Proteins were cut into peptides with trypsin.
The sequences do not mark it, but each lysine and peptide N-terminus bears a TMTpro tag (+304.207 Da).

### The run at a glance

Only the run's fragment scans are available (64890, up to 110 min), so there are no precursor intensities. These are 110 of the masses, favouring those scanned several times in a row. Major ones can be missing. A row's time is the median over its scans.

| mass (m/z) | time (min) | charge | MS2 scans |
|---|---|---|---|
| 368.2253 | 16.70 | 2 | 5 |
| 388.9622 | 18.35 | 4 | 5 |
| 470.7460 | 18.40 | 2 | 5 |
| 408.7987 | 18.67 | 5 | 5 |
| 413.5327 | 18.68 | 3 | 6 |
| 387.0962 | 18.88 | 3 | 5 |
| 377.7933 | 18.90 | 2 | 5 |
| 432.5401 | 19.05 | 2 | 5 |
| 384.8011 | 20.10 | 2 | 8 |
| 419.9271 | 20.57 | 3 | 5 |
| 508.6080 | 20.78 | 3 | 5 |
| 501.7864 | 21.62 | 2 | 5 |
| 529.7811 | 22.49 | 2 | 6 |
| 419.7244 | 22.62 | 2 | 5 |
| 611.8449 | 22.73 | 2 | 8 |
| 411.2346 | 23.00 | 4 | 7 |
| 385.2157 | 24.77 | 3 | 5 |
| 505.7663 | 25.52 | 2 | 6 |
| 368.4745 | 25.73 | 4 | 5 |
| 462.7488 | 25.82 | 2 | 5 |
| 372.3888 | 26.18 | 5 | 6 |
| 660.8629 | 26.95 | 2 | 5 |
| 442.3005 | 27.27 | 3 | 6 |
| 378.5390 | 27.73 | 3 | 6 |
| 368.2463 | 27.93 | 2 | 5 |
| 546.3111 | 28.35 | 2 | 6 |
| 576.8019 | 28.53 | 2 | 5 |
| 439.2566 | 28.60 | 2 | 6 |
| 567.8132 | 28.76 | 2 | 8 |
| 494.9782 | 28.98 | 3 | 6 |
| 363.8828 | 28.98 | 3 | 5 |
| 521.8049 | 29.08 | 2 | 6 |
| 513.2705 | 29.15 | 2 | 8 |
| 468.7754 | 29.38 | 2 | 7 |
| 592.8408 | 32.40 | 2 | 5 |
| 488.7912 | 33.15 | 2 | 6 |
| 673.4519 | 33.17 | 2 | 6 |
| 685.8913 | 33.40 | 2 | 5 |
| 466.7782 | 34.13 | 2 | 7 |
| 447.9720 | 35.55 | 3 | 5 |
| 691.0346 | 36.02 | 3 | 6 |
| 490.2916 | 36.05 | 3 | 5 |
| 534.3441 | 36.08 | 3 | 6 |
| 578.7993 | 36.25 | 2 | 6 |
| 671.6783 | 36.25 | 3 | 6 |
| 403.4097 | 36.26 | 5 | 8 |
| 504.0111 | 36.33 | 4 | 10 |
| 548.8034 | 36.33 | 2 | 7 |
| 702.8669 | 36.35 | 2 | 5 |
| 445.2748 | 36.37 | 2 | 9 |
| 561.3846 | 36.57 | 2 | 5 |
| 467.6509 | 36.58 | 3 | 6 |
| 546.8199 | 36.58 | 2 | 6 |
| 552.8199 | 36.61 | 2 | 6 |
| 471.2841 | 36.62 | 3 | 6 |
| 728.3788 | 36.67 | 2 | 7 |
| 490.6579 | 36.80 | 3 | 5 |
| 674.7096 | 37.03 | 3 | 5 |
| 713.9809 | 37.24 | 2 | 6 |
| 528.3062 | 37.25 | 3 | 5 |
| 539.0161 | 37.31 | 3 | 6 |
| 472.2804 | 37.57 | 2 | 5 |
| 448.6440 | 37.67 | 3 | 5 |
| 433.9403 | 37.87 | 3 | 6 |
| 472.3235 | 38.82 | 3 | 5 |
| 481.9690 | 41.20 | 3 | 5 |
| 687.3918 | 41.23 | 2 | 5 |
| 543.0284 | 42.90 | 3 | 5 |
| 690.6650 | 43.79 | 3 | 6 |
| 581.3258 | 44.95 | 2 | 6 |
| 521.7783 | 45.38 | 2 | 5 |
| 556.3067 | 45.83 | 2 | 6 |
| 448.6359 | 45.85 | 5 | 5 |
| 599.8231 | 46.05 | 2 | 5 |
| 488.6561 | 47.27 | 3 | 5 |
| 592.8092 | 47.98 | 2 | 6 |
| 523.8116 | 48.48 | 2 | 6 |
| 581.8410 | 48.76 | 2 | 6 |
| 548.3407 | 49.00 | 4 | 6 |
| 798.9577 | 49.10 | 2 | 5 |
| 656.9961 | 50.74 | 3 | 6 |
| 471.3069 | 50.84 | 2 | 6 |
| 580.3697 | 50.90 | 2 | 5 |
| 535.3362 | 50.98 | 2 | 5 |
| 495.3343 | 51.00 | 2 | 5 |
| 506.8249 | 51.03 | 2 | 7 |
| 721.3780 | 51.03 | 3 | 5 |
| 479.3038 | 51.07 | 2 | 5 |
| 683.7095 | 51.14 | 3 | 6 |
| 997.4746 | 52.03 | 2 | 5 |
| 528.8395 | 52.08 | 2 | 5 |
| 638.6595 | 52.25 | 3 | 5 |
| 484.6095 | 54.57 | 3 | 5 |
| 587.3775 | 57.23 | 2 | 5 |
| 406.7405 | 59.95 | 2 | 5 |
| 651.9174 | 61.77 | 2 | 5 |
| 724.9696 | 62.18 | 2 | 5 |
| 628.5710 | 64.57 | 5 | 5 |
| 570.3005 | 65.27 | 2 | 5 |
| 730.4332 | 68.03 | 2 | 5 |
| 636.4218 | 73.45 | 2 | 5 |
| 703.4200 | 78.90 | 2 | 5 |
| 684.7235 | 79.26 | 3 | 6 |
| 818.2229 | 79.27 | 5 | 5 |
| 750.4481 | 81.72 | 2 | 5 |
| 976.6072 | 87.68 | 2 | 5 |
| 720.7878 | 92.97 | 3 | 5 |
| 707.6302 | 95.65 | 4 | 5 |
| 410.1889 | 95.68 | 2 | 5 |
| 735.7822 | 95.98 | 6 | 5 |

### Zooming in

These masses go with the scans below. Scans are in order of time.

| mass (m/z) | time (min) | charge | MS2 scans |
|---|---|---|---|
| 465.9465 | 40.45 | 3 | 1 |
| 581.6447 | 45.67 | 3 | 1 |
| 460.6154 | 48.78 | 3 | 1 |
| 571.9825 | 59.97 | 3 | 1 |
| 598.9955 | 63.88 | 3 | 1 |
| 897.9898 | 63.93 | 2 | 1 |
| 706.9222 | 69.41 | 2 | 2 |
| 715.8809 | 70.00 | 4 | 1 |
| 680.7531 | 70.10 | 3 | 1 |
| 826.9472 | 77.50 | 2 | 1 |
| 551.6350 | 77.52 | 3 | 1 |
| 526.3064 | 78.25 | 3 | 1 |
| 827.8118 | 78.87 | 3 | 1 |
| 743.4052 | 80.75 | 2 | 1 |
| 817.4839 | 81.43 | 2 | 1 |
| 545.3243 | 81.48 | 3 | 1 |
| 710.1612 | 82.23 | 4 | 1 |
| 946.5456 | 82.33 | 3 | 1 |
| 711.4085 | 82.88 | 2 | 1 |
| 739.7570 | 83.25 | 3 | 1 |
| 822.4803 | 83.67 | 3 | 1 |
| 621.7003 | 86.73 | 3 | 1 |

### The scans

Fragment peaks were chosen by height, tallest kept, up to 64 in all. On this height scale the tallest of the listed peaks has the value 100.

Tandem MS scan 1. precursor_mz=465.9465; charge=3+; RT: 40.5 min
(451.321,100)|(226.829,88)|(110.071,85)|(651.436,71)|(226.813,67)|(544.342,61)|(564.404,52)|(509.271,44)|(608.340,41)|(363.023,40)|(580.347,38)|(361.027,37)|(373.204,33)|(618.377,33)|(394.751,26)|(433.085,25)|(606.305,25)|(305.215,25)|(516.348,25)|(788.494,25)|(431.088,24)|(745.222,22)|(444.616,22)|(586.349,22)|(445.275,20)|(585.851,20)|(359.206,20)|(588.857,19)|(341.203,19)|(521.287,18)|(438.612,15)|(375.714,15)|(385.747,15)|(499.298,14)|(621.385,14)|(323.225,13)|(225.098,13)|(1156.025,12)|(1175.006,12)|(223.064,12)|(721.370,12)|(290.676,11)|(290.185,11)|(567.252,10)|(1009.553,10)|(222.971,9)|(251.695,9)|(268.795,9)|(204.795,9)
Fragment matches: 451.321 -> y1 +K; 564.404 -> y2 +L; 651.436 -> y3 +S; 788.494 -> y4 +H; 394.751 -> y4²⁺; 509.271 -> b2 +M[+15.9949]G; 608.340 -> b3 +V; 373.204 -> b4²⁺ +H; 385.747 -> y4-H2O²⁺; 445.275 -> b2-CH4SO; 544.342 -> b3-CH4SO; 580.347 -> a3; 444.616 -> parent-CH4SO³⁺; 110.071 -> imm. H; 305.215 -> whole tag
Ranking:
1. M[+15.9949]GVHSLK (prob. 0.99)

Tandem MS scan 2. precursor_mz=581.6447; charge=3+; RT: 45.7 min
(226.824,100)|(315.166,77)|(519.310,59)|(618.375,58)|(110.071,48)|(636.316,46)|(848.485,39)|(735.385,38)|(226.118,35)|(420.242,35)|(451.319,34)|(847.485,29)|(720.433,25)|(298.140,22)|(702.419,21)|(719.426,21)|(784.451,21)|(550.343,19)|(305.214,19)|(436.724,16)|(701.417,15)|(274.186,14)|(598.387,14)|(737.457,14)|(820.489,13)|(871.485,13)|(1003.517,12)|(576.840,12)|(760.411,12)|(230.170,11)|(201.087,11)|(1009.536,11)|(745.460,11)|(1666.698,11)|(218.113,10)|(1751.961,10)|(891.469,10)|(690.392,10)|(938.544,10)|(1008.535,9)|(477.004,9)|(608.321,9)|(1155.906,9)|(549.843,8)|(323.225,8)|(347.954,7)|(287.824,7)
Fragment matches: 451.319 -> y1 +K; 598.387 -> y2 +F; 784.451 -> y4 +AD; 871.485 -> y5 +S; 1008.535 -> y6 +H; 636.316 -> b3 +SDE; 735.385 -> b4 +V; 436.724 -> b5²⁺ +H; 608.321 -> a3; 110.071 -> imm. H; 305.214 -> whole tag; 1009.536 -> y6 13C
Ranking:
1. SDEVHSADFK (prob. 0.98)
Likely also present: DVVTQPQA, charge 2, m/z 581.33; its peaks: 218.113 -> y2; 315.166 -> y3; 519.310 -> b2; 618.375 -> b3; 719.426 -> b4; 847.485 -> b5

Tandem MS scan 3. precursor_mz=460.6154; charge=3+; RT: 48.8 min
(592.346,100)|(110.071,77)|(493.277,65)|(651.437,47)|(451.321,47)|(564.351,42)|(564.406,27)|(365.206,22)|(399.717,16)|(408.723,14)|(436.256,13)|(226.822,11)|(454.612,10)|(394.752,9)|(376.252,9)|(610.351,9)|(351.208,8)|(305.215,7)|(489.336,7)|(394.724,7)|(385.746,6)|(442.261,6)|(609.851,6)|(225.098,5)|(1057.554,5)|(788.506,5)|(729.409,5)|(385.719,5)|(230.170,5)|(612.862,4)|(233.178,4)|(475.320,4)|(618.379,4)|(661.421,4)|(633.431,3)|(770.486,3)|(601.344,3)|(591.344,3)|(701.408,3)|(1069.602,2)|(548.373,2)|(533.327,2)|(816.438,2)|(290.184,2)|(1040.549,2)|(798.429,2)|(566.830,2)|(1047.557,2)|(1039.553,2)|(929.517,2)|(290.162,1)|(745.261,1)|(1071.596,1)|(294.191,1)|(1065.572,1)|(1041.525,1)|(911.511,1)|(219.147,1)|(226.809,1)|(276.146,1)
Against scan 1, the neutral mass is about 15.99 Da lighter. Shared peaks include scan 1's y1, y2, y3 and y4²⁺. Moved by the same mass, divided by the ion's charge: that scan's b2 to 493.277, b3 to 592.346, b4²⁺ to 365.206.
Fragment matches: 451.321 -> y1 +K; 564.406 -> y2 +L; 651.437 -> y3 +S; 394.752 -> y4²⁺ +H; 436.256 -> b1 +M; 493.277 -> b2 +G; 592.346 -> b3 +V; 729.409 -> b4 +H; 365.206 -> b4²⁺; 816.438 -> b5 +S; 408.723 -> b5²⁺; 929.517 -> b6 +L; 633.431 -> y3-H2O; 770.486 -> y4-H2O; 385.746 -> y4-H2O²⁺; 798.429 -> b5-H2O; 399.717 -> b5-H2O²⁺; 911.511 -> b6-H2O; 564.351 -> a3; 701.408 -> a4; 454.612 -> parent-H2O³⁺; 225.098 -> int(HS); 110.071 -> imm. H; 305.215 -> whole tag
Ranking:
1. MGVHSLK (prob. 0.99)

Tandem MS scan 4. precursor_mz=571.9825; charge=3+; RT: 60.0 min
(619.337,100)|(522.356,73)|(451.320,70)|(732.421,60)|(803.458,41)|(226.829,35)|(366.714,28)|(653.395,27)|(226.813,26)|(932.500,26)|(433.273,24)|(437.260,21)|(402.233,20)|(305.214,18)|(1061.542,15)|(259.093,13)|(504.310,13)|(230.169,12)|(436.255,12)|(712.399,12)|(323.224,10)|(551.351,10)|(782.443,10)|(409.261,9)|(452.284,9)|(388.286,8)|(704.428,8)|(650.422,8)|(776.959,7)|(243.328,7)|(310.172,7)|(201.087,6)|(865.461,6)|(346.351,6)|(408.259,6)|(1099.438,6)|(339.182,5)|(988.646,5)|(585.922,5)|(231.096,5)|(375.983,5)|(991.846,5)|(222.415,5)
Fragment matches: 451.320 -> y1 +K; 522.356 -> y2 +A; 653.395 -> y3 +M; 782.443 -> y4 +E; 433.273 -> b1 +Q; 504.310 -> b2 +A; 619.337 -> b3 +D; 732.421 -> b4 +L; 803.458 -> b5 +A; 932.500 -> b6 +E; 1061.542 -> b7 +E; 704.428 -> a4; 201.087 -> int(AE); 231.096 -> int(EE-CO); 259.093 -> int(EE); 305.214 -> whole tag
Ranking:
1. QADLAEEMAK (prob. 0.99)

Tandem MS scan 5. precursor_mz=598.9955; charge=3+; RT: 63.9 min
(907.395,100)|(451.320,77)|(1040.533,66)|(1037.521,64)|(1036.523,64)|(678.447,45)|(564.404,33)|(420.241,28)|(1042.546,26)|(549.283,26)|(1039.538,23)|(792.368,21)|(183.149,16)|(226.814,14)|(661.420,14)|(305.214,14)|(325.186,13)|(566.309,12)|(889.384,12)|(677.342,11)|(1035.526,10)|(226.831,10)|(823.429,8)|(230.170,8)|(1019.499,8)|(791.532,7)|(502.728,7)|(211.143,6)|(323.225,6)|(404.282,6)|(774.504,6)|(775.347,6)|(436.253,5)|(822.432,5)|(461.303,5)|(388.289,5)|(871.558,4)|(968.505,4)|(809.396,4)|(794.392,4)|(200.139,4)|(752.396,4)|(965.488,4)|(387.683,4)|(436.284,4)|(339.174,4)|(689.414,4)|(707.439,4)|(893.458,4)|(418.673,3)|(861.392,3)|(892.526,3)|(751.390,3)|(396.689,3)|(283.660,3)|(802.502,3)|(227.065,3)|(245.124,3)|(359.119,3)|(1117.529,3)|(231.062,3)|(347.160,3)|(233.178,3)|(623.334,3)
Fragment matches: 451.320 -> y1 +K; 564.404 -> y2 +L; 678.447 -> y3 +N; 791.532 -> y4 +L; 420.241 -> b1 +D; 549.283 -> b2 +E; 677.342 -> b3 +Q; 792.368 -> b4 +D; 907.395 -> b5 +D; 1117.529 -> b7 +PL; 661.420 -> y3-NH3; 774.504 -> y4-NH3; 871.558 -> y5-NH3; 436.284 -> y5-NH3²⁺; 775.347 -> b4-NH3; 889.384 -> b5-H2O; 183.149 -> int(PL-CO); 211.143 -> int(PL); 231.062 -> int(DD); 325.186 -> int(PLN); 359.119 -> int(QDD); 305.214 -> whole tag
Ranking:
1. DEQDDPLNLK (prob. 0.99)

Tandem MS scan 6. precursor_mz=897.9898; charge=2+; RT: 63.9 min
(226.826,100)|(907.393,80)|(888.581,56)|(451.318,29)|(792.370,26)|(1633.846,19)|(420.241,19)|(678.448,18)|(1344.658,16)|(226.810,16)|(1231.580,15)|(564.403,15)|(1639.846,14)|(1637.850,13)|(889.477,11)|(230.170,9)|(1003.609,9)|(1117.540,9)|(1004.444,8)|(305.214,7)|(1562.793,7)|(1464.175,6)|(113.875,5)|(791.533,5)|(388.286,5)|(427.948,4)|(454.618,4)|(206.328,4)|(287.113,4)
The same neutral mass as scan 5, in a different charge state and at about the same time. Shared peaks include scan 5's b1, b4, b5, b7, y1, y2, y3 and y4.
Fragment matches: 451.318 -> y1 +K; 564.403 -> y2 +L; 678.448 -> y3 +N; 791.533 -> y4 +L; 888.581 -> y5 +P; 1003.609 -> y6 +D; 420.241 -> b1 +D; 792.370 -> b4 +EQD; 907.393 -> b5 +D; 1004.444 -> b6 +P; 1117.540 -> b7 +L; 1231.580 -> b8 +N; 1344.658 -> b9 +L; 889.477 -> parent-NH3²⁺; 305.214 -> whole tag
Ranking:
1. DEQDDPLNLK (prob. 0.99)

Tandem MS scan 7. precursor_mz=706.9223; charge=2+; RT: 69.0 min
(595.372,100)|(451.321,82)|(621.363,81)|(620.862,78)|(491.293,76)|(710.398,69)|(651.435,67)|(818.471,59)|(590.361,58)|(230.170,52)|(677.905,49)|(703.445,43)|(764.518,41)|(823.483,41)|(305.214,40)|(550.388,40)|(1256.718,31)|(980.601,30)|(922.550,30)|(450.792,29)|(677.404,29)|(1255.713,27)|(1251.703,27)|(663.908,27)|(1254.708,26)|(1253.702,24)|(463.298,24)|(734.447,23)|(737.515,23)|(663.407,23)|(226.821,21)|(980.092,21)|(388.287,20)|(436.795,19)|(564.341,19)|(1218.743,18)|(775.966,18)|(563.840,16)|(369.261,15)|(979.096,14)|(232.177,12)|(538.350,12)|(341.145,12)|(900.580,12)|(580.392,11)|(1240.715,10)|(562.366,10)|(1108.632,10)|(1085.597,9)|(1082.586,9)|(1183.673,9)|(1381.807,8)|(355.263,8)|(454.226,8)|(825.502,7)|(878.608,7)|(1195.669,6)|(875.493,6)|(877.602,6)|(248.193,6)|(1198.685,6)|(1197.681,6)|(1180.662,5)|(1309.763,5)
Fragment matches: 451.321 -> y1 +K; 538.350 -> y2 +S; 595.372 -> y3 +G; 710.398 -> y4 +N[+0.9840]; 823.483 -> y5 +L; 922.550 -> y6 +V; 491.293 -> b1 +W; 590.361 -> b2 +V; 703.445 -> b3 +L; 818.471 -> b4 +N[+0.9840]; 875.493 -> b5 +G; 463.298 -> a1; 562.366 -> a2; 305.214 -> whole tag
Ranking:
1. WVLN[+0.9840]GSK (prob. 0.99)

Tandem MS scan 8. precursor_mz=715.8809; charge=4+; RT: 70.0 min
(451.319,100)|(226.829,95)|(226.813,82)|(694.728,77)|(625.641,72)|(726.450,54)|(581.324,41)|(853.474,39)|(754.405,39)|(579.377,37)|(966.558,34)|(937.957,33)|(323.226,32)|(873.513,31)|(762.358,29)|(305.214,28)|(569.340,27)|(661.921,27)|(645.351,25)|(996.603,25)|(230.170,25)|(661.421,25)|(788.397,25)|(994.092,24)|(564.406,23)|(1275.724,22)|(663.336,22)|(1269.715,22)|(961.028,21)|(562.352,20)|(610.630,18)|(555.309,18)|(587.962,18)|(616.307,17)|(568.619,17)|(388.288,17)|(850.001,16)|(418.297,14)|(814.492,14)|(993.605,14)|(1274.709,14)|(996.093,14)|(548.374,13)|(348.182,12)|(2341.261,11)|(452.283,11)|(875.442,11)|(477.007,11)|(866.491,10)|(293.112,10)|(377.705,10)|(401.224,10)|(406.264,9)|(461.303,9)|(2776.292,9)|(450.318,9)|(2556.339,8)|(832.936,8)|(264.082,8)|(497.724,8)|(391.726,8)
Fragment matches: 451.319 -> y1 +K; 579.377 -> y2 +Q; 726.450 -> y3 +F; 873.513 -> y4 +F; 555.309 -> b2 +YS; 754.405 -> b4 +AQ; 853.474 -> b5 +V; 966.558 -> b6 +L; 788.397 -> b11²⁺; 568.619 -> b12³⁺ +Q; 937.957 -> b14²⁺ +GN; 625.641 -> b14³⁺; 663.336 -> b15³⁺ +L; 562.352 -> y2-NH3; 305.214 -> whole tag
Ranking:
1. YSAQVLHGDYHQGNLFFQK (prob. 0.99)

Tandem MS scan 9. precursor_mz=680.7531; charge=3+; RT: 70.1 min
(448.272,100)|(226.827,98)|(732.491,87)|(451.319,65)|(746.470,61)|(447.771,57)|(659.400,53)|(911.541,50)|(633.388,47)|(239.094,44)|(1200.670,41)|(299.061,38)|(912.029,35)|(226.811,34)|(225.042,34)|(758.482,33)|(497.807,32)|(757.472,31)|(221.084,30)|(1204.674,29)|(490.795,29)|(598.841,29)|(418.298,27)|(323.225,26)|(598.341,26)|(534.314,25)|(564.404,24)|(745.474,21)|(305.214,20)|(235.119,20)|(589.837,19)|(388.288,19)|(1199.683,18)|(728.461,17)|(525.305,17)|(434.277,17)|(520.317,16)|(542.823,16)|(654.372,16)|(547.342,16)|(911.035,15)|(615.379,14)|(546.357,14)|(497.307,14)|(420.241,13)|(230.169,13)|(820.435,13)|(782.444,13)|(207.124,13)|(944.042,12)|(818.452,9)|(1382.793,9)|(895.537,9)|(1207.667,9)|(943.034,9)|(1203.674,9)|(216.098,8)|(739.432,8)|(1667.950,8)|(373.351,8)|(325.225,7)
Fragment matches: 451.319 -> y1 +K; 564.404 -> y2 +L; 732.491 -> y4 +PA; 418.298 -> b1 +I; 546.357 -> b2 +Q; 633.388 -> b3 +S; 746.470 -> b4 +L; 490.795 -> b6²⁺ +PH; 534.314 -> b7²⁺ +S; 598.341 -> b8²⁺ +Q; 739.432 -> y11-NH3²⁺; 615.379 -> b3-H2O; 728.461 -> b4-H2O; 525.305 -> b7-H2O²⁺; 305.214 -> whole tag; 598.841 -> b8²⁺ 13C
Ranking:
1. IQSLPHSQLPALK (prob. 0.99)

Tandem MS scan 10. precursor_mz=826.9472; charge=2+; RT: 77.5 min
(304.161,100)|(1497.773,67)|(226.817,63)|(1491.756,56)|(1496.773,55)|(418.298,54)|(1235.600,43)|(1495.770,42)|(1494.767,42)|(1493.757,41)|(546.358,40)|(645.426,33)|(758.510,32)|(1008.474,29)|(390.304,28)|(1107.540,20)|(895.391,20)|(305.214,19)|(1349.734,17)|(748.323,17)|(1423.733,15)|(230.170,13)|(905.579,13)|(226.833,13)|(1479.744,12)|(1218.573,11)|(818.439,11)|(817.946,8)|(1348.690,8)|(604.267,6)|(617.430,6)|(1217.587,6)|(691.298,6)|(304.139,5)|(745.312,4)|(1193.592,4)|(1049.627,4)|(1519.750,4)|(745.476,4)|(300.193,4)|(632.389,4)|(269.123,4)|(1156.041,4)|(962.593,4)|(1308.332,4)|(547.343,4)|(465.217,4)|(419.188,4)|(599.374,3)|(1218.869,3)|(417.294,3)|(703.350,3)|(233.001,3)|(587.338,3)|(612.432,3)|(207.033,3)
Fragment matches: 304.161 -> y2 +ER; 419.188 -> y3 +D; 604.267 -> y5 +AN; 691.298 -> y6 +S; 748.323 -> y7 +G; 895.391 -> y8 +F; 1008.474 -> y9 +L; 1107.540 -> y10 +V; 1235.600 -> y11 +Q; 418.298 -> b1 +I; 546.358 -> b2 +Q; 645.426 -> b3 +V; 758.510 -> b4 +L; 905.579 -> b5 +F; 962.593 -> b6 +G; 1049.627 -> b7 +S; 1349.734 -> b10 +AND; 1217.587 -> y11-H2O; 1218.573 -> y11-NH3; 390.304 -> a1; 617.430 -> a3; 817.946 -> parent-H2O²⁺; 818.439 -> parent-NH3²⁺; 305.214 -> whole tag
Ranking:
1. IQVLFGSANDER (prob. 0.99)

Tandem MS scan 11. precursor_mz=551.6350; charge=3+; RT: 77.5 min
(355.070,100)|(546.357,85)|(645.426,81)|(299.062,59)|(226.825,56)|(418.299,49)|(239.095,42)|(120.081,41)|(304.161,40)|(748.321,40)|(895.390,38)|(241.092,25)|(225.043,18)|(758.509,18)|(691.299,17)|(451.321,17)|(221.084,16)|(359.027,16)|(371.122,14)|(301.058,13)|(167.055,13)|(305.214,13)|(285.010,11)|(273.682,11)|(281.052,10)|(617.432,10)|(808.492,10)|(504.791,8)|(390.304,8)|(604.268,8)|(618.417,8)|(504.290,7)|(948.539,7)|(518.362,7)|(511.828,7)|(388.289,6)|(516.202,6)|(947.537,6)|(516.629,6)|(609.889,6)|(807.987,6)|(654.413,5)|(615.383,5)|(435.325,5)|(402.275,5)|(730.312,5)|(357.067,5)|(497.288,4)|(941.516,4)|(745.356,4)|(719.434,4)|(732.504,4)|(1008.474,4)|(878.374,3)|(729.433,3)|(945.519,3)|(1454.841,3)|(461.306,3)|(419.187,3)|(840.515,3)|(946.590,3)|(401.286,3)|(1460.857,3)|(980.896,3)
The same neutral mass as scan 10, in a different charge state and at about the same time. Shared peaks include scan 10's b4, y2, y3, y5, y6, y7, y8 and y9.
Fragment matches: 304.161 -> y2 +ER; 419.187 -> y3 +D; 604.268 -> y5 +AN; 691.299 -> y6 +S; 748.321 -> y7 +G; 895.390 -> y8 +F; 1008.474 -> y9 +L; 418.299 -> b1 +I; 546.357 -> b2 +Q; 645.426 -> b3 +V; 758.509 -> b4 +L; 516.202 -> y4-NH3; 730.312 -> y7-H2O; 390.304 -> a1; 518.362 -> a2; 617.432 -> a3; 120.081 -> imm. F; 305.214 -> whole tag
Ranking:
1. IQVLFGSANDER (prob. 0.99)

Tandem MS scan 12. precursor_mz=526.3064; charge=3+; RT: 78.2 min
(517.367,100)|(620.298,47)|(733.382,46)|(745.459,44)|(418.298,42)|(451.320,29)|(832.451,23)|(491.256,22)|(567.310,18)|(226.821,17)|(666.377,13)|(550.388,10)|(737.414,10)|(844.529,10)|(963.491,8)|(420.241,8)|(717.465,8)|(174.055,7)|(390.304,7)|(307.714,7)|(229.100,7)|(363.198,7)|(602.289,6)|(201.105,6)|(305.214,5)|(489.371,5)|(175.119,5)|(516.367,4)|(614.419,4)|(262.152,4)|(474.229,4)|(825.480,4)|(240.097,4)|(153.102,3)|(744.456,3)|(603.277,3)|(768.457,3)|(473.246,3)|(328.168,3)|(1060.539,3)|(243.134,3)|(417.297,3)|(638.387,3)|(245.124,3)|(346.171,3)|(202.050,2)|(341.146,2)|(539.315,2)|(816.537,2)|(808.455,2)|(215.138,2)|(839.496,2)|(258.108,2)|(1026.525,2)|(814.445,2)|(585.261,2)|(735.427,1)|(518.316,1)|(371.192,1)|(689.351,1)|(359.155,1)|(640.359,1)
Fragment matches: 175.119 -> y1 +R; 262.152 -> y2 +S; 363.198 -> y3 +T; 491.256 -> y4 +Q; 620.298 -> y5 +E; 733.382 -> y6 +I; 832.451 -> y7 +V; 963.491 -> y8 +M; 1060.539 -> y9 +P; 418.298 -> b1 +L; 517.367 -> b2 +V; 614.419 -> b3 +P; 745.459 -> b4 +M; 844.529 -> b5 +V; 245.124 -> y2-NH3; 346.171 -> y3-NH3; 473.246 -> y4-H2O; 474.229 -> y4-NH3; 602.289 -> y5-H2O; 603.277 -> y5-NH3; 814.445 -> y7-H2O; 390.304 -> a1; 489.371 -> a2; 717.465 -> a4; 816.537 -> a5; 201.105 -> int(PM-CO); 215.138 -> int(IE-CO); 229.100 -> int(PM); 240.097 -> int(EQ-H2O); 243.134 -> int(IE); 258.108 -> int(EQ); 328.168 -> int(VPM); 341.146 -> int(EQT-H2O); 359.155 -> int(EQT); 371.192 -> int(IEQ); 305.214 -> whole tag
Ranking:
1. LVPMVIEQTSR (prob. 0.99)

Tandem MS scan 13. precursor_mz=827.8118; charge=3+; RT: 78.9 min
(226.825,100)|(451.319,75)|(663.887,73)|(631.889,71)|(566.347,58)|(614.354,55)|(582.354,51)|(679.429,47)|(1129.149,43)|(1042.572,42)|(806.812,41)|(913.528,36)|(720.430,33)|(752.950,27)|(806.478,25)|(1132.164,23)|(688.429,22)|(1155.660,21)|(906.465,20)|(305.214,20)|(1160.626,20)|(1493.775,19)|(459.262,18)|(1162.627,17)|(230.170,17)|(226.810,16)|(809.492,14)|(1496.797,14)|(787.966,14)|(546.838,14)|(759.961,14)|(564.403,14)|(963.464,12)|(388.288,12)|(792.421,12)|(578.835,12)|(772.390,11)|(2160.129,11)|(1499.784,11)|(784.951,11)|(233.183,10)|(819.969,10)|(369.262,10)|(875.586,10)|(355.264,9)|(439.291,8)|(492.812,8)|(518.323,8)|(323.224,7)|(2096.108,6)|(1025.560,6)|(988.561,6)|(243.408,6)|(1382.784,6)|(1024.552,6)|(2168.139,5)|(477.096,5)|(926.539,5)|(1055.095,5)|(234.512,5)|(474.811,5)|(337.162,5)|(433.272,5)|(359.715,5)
Fragment matches: 451.319 -> y1 +K; 566.347 -> y2 +D; 679.429 -> y3 +L; 913.528 -> y5 +SF; 1042.572 -> y6 +E; 1155.660 -> y7 +I; 1382.784 -> y10 +GAV; 369.262 -> b1²⁺ +K; 578.835 -> b6²⁺; 614.354 -> b7²⁺ +A; 663.887 -> b8²⁺ +V; 720.430 -> b9²⁺ +I; 784.951 -> b10²⁺ +E; 806.478 -> parent-CH4SO³⁺; 305.214 -> whole tag; 806.812 -> parent-CH4SO³⁺ 13C
Ranking:
1. KGM[+15.9949]ASGAVIESFLDK (prob. 0.99)

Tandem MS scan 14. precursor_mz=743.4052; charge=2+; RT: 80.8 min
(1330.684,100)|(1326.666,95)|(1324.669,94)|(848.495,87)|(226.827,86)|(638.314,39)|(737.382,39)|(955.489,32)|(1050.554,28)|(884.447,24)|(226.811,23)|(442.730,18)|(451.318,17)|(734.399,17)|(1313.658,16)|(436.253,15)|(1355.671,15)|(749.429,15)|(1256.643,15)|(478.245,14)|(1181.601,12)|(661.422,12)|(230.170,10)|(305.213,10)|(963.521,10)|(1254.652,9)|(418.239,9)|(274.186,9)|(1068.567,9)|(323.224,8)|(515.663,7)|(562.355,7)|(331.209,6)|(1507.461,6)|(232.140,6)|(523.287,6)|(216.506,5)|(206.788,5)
Fragment matches: 232.140 -> y2 +GR; 331.209 -> y3 +V; 418.239 -> y4 +S; 749.429 -> y7 +FAL; 848.495 -> y8 +V; 963.521 -> y9 +D; 1050.554 -> y10 +S; 436.253 -> b1 +M; 523.287 -> b2 +S; 638.314 -> b3 +D; 737.382 -> b4 +V; 884.447 -> b5 +F; 955.489 -> b6 +A; 1068.567 -> b7 +L; 734.399 -> parent-H2O²⁺; 305.213 -> whole tag
Ranking:
1. MSDVFALSVGR (prob. 0.99)

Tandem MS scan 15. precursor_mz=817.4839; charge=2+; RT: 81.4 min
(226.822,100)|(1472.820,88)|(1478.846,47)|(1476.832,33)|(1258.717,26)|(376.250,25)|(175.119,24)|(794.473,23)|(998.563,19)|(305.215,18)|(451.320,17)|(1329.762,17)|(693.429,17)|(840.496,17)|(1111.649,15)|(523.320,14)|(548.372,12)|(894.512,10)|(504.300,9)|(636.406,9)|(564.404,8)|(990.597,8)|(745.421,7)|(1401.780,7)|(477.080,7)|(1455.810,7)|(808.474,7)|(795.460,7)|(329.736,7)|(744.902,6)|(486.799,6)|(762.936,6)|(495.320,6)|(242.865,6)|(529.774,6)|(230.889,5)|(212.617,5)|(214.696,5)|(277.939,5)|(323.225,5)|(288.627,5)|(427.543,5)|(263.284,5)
Fragment matches: 175.119 -> y1 +R; 840.496 -> y7; 998.563 -> y9 +GT; 1111.649 -> y10 +L; 1258.717 -> y11 +F; 376.250 -> b1 +A; 523.320 -> b2 +F; 636.406 -> b3 +L; 693.429 -> b4 +G; 794.473 -> b5 +T; 990.597 -> b7 +PV; 495.320 -> a2; 808.474 -> parent-H2O²⁺; 305.215 -> whole tag
Ranking:
1. AFLGTPVILQDR (prob. 0.99)

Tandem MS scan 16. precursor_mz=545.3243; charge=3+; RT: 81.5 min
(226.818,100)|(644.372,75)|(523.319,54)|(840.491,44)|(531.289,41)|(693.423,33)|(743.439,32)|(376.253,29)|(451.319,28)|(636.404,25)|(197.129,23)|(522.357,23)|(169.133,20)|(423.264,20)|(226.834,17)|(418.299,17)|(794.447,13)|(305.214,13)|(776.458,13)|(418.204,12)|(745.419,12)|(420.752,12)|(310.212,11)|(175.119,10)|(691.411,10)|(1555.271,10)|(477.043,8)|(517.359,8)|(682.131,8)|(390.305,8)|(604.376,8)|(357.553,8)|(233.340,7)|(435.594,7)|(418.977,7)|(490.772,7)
The same neutral mass as scan 15, in a different charge state and at about the same time. Shared peaks include scan 15's b1, b2, b3, b4, y1 and y7.
Fragment matches: 175.119 -> y1 +R; 418.204 -> y3 +QD; 531.289 -> y4 +L; 644.372 -> y5 +I; 743.439 -> y6 +V; 840.491 -> y7 +P; 420.752 -> y7²⁺; 376.253 -> b1 +A; 523.319 -> b2 +F; 636.404 -> b3 +L; 693.423 -> b4 +G; 776.458 -> b5-H2O; 169.133 -> int(PV-CO); 197.129 -> int(PV); 310.212 -> int(PVI); 305.214 -> whole tag
Ranking:
1. AFLGTPVILQDR (prob. 0.99)

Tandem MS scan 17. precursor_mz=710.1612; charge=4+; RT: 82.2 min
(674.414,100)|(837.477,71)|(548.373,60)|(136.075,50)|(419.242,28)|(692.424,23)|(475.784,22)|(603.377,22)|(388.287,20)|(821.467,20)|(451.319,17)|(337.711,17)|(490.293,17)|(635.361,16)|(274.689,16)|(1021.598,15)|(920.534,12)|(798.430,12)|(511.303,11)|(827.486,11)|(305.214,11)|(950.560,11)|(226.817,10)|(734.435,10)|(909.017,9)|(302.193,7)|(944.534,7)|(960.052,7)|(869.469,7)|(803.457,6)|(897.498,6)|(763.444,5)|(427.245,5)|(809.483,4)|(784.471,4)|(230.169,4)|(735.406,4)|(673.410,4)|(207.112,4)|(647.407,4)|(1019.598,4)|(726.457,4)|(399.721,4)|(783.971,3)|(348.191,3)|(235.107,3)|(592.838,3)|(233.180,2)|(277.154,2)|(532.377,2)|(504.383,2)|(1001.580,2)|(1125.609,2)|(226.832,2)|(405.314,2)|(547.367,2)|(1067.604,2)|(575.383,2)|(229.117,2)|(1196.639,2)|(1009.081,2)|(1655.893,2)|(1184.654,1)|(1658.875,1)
Fragment matches: 451.319 -> y1 +K; 548.373 -> y2 +P; 274.689 -> y2²⁺; 692.424 -> y4 +GS; 821.467 -> y5 +E; 920.534 -> y6 +V; 1019.598 -> y7 +V; 726.457 -> y8²⁺ +K; 783.971 -> y9²⁺ +D; 827.486 -> y10²⁺ +S; 909.017 -> y11²⁺ +Y; 944.534 -> y12²⁺ +A; 490.293 -> b2 +NA; 603.377 -> b3 +L; 674.414 -> b4 +A; 837.477 -> b5 +Y; 950.560 -> b6 +L; 1021.598 -> b7 +A; 1184.654 -> b8 +Y; 1009.081 -> b13²⁺; 337.711 -> y4-H2O²⁺; 803.457 -> y5-H2O; 575.383 -> a3; 809.483 -> a5; 207.112 -> int(AY-CO); 229.117 -> int(VE); 235.107 -> int(AY); 277.154 -> int(YL); 348.191 -> int(LAY); 504.383 -> int(KV-CO); 532.377 -> int(KV); 647.407 -> int(DKV); 734.435 -> int(SDKV); 798.430 -> int(YSDK); 136.075 -> imm. Y; 305.214 -> whole tag; 784.471 -> y9²⁺ 13C
Ranking:
1. NALAYLAYSDKVVEGSPK (prob. 0.99)

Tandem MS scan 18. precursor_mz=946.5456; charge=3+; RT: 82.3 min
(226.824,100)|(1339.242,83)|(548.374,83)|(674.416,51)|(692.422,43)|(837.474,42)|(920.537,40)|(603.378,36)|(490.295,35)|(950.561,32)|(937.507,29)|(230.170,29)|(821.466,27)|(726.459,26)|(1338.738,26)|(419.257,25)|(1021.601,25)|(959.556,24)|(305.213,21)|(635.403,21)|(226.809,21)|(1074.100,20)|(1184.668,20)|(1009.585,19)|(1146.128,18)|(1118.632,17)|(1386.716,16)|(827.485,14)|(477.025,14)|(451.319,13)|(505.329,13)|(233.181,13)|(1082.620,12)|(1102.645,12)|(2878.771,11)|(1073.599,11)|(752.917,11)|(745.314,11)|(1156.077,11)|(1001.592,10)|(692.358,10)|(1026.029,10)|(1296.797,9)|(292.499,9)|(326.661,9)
Same neutral mass as scan 17, in a different charge state and at about the same time. The peaks in common include that scan's b8, y1, y2, y4, y5, y6, y8²⁺ and y10²⁺.
Fragment matches: 451.319 -> y1 +K; 548.374 -> y2 +P; 635.403 -> y3 +S; 692.422 -> y4 +G; 821.466 -> y5 +E; 920.537 -> y6 +V; 726.459 -> y8²⁺ +KV; 827.485 -> y10²⁺ +SD; 1082.620 -> y14²⁺; 419.257 -> b1 +N; 490.295 -> b2 +A; 603.378 -> b3 +L; 674.416 -> b4 +A; 837.474 -> b5 +Y; 950.561 -> b6 +L; 1021.601 -> b7 +A; 1184.668 -> b8 +Y; 1386.716 -> b10 +SD; 959.556 -> b12²⁺ +KV; 1073.599 -> b14²⁺ +VE; 1001.592 -> y7-H2O; 1074.100 -> y14-NH3²⁺; 305.213 -> whole tag
Ranking:
1. NALAYLAYSDKVVEGSPK (prob. 0.99)

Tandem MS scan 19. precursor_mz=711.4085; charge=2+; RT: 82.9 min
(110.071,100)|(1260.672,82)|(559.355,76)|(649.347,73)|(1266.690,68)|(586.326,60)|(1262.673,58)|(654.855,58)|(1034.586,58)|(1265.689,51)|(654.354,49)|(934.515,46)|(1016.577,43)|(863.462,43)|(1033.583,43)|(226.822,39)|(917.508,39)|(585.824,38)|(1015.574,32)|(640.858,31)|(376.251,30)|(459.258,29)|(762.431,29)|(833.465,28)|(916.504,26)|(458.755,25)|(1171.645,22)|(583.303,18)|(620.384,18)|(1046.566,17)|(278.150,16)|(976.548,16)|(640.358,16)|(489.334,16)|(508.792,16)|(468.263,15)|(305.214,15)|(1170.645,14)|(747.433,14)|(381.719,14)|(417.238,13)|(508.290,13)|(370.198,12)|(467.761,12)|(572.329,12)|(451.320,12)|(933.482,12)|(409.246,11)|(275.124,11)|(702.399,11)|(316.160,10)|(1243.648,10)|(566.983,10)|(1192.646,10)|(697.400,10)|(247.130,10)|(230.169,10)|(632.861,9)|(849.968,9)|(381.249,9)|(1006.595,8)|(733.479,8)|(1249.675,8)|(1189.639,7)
Fragment matches: 559.355 -> y5; 933.482 -> y8 +MQD; 1046.566 -> y9 +L; 376.251 -> b1 +A; 489.334 -> b2 +L; 863.462 -> b5 +MQD; 976.548 -> b6 +L; 316.160 -> y3-NH3; 702.399 -> parent-H2O²⁺; 305.214 -> whole tag
Ranking:
1. ALMQDLLTGR (prob. 0.90)

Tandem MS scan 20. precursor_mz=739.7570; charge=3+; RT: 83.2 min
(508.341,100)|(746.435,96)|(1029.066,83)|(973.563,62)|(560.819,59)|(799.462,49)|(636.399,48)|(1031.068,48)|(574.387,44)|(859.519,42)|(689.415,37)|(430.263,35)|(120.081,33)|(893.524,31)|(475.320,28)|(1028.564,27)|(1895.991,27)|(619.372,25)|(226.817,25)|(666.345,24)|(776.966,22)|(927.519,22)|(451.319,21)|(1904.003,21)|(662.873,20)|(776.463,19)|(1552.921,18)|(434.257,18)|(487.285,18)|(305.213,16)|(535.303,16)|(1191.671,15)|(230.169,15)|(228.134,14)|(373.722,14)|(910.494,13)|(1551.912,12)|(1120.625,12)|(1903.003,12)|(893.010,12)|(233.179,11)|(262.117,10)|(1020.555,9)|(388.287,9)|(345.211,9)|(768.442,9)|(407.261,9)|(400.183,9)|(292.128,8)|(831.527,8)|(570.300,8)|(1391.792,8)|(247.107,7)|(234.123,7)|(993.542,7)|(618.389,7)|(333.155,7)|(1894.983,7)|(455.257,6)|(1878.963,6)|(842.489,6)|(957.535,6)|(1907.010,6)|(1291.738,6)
Fragment matches: 570.300 -> y4; 893.524 -> y7 +PLL; 1551.912 -> y10 +PEK; 776.463 -> y10²⁺; 434.257 -> b1 +E; 535.303 -> b2 +T; 666.345 -> b3 +M; 662.873 -> b6²⁺ +PEK; 120.081 -> imm. F; 305.213 -> whole tag; 776.966 -> y10²⁺ 13C; 1552.921 -> y10 13C
Ranking:
1. ETMPEKPLLFTFR (prob. 0.90)

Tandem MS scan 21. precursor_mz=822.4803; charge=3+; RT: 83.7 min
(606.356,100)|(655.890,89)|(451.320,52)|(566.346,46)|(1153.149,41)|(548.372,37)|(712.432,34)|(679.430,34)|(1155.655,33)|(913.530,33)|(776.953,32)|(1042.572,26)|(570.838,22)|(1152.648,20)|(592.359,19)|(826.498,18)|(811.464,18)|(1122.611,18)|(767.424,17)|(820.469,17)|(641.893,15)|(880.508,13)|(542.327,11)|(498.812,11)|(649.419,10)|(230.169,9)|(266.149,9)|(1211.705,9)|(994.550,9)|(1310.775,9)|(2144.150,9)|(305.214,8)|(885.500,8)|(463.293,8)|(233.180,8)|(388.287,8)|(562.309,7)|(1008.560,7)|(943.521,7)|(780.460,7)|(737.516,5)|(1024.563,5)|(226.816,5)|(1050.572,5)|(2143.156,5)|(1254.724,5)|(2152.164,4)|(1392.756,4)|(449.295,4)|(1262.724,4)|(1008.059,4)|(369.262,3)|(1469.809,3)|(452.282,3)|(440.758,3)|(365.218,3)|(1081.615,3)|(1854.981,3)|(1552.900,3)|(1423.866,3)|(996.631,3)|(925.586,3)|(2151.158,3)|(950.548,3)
Against scan 13, the neutral mass is about 15.99 Da lighter. The peaks in common include that scan's b1²⁺, y1, y2, y3, y5, y6 and y7. Moved by the same mass, divided by the ion's charge: scan 13's b6²⁺ to 570.838, b7²⁺ to 606.356, b8²⁺ to 655.890, b9²⁺ to 712.432, b10²⁺ to 776.953.
Fragment matches: 451.320 -> y1 +K; 566.346 -> y2 +D; 679.430 -> y3 +L; 826.498 -> y4 +F; 913.530 -> y5 +S; 1042.572 -> y6 +E; 1155.655 -> y7 +I; 1254.724 -> y8 +V; 1469.809 -> y11 +SGA; 737.516 -> b1 +K; 369.262 -> b1²⁺; 463.293 -> b3²⁺ +GM; 498.812 -> b4²⁺ +A; 542.327 -> b5²⁺ +S; 570.838 -> b6²⁺ +G; 1211.705 -> b7 +A; 606.356 -> b7²⁺; 1310.775 -> b8 +V; 655.890 -> b8²⁺; 1423.866 -> b9 +I; 712.432 -> b9²⁺; 1552.900 -> b10 +E; 776.953 -> b10²⁺; 820.469 -> b11²⁺ +S; 950.548 -> b13²⁺ +FL; 1008.059 -> b14²⁺ +D; 1024.563 -> y6-H2O; 811.464 -> b11-H2O²⁺; 305.214 -> whole tag; 1008.560 -> b14²⁺ 13C
Ranking:
1. KGMASGAVIESFLDK (prob. 0.99)

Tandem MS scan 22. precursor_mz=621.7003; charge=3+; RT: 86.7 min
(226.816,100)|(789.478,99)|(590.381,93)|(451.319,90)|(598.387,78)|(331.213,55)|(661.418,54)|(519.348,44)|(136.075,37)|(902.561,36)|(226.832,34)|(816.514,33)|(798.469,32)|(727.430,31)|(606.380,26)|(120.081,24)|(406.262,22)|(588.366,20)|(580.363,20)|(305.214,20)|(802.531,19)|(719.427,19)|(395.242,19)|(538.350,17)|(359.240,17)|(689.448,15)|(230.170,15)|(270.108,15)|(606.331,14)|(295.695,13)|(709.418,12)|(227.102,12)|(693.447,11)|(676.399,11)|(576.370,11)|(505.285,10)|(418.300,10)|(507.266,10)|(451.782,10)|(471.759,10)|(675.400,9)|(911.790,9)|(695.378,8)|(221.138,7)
Fragment matches: 451.319 -> y1 +K; 598.387 -> y2 +F; 727.430 -> y3 +E; 798.469 -> y4 +A; 406.262 -> b1 +T; 519.348 -> b2 +L; 590.381 -> b3 +A; 661.418 -> b4 +A; 789.478 -> b5 +Q; 902.561 -> b6 +L; 709.418 -> y3-H2O; 120.081 -> imm. F; 136.075 -> imm. Y; 305.214 -> whole tag
Ranking:
1. TLAAQLYAEFK (prob. 0.99)

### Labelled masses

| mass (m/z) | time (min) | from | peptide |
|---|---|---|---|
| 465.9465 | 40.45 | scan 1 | M[+15.9949]GVHSLK |
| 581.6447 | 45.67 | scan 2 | SDEVHSADFK |
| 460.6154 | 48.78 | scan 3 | MGVHSLK |
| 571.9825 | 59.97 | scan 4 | QADLAEEMAK |
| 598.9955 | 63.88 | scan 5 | DEQDDPLNLK |
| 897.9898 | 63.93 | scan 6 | DEQDDPLNLK |
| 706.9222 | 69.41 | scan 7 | WVLN[+0.9840]GSK |
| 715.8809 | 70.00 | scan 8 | YSAQVLHGDYHQGNLFFQK |
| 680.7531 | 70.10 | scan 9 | IQSLPHSQLPALK |
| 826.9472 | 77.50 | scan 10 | IQVLFGSANDER |
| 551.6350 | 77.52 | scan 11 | IQVLFGSANDER |
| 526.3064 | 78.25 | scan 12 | LVPMVIEQTSR |
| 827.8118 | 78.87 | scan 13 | KGM[+15.9949]ASGAVIESFLDK |
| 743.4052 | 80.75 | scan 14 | MSDVFALSVGR |
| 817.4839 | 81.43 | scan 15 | AFLGTPVILQDR |
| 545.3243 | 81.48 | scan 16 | AFLGTPVILQDR |
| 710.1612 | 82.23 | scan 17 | NALAYLAYSDKVVEGSPK |
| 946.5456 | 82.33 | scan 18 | NALAYLAYSDKVVEGSPK |
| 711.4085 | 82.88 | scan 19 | ALMQDLLTGR |
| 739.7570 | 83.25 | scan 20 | ETMPEKPLLFTFR |
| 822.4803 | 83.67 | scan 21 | KGMASGAVIESFLDK |
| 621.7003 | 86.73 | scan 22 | TLAAQLYAEFK |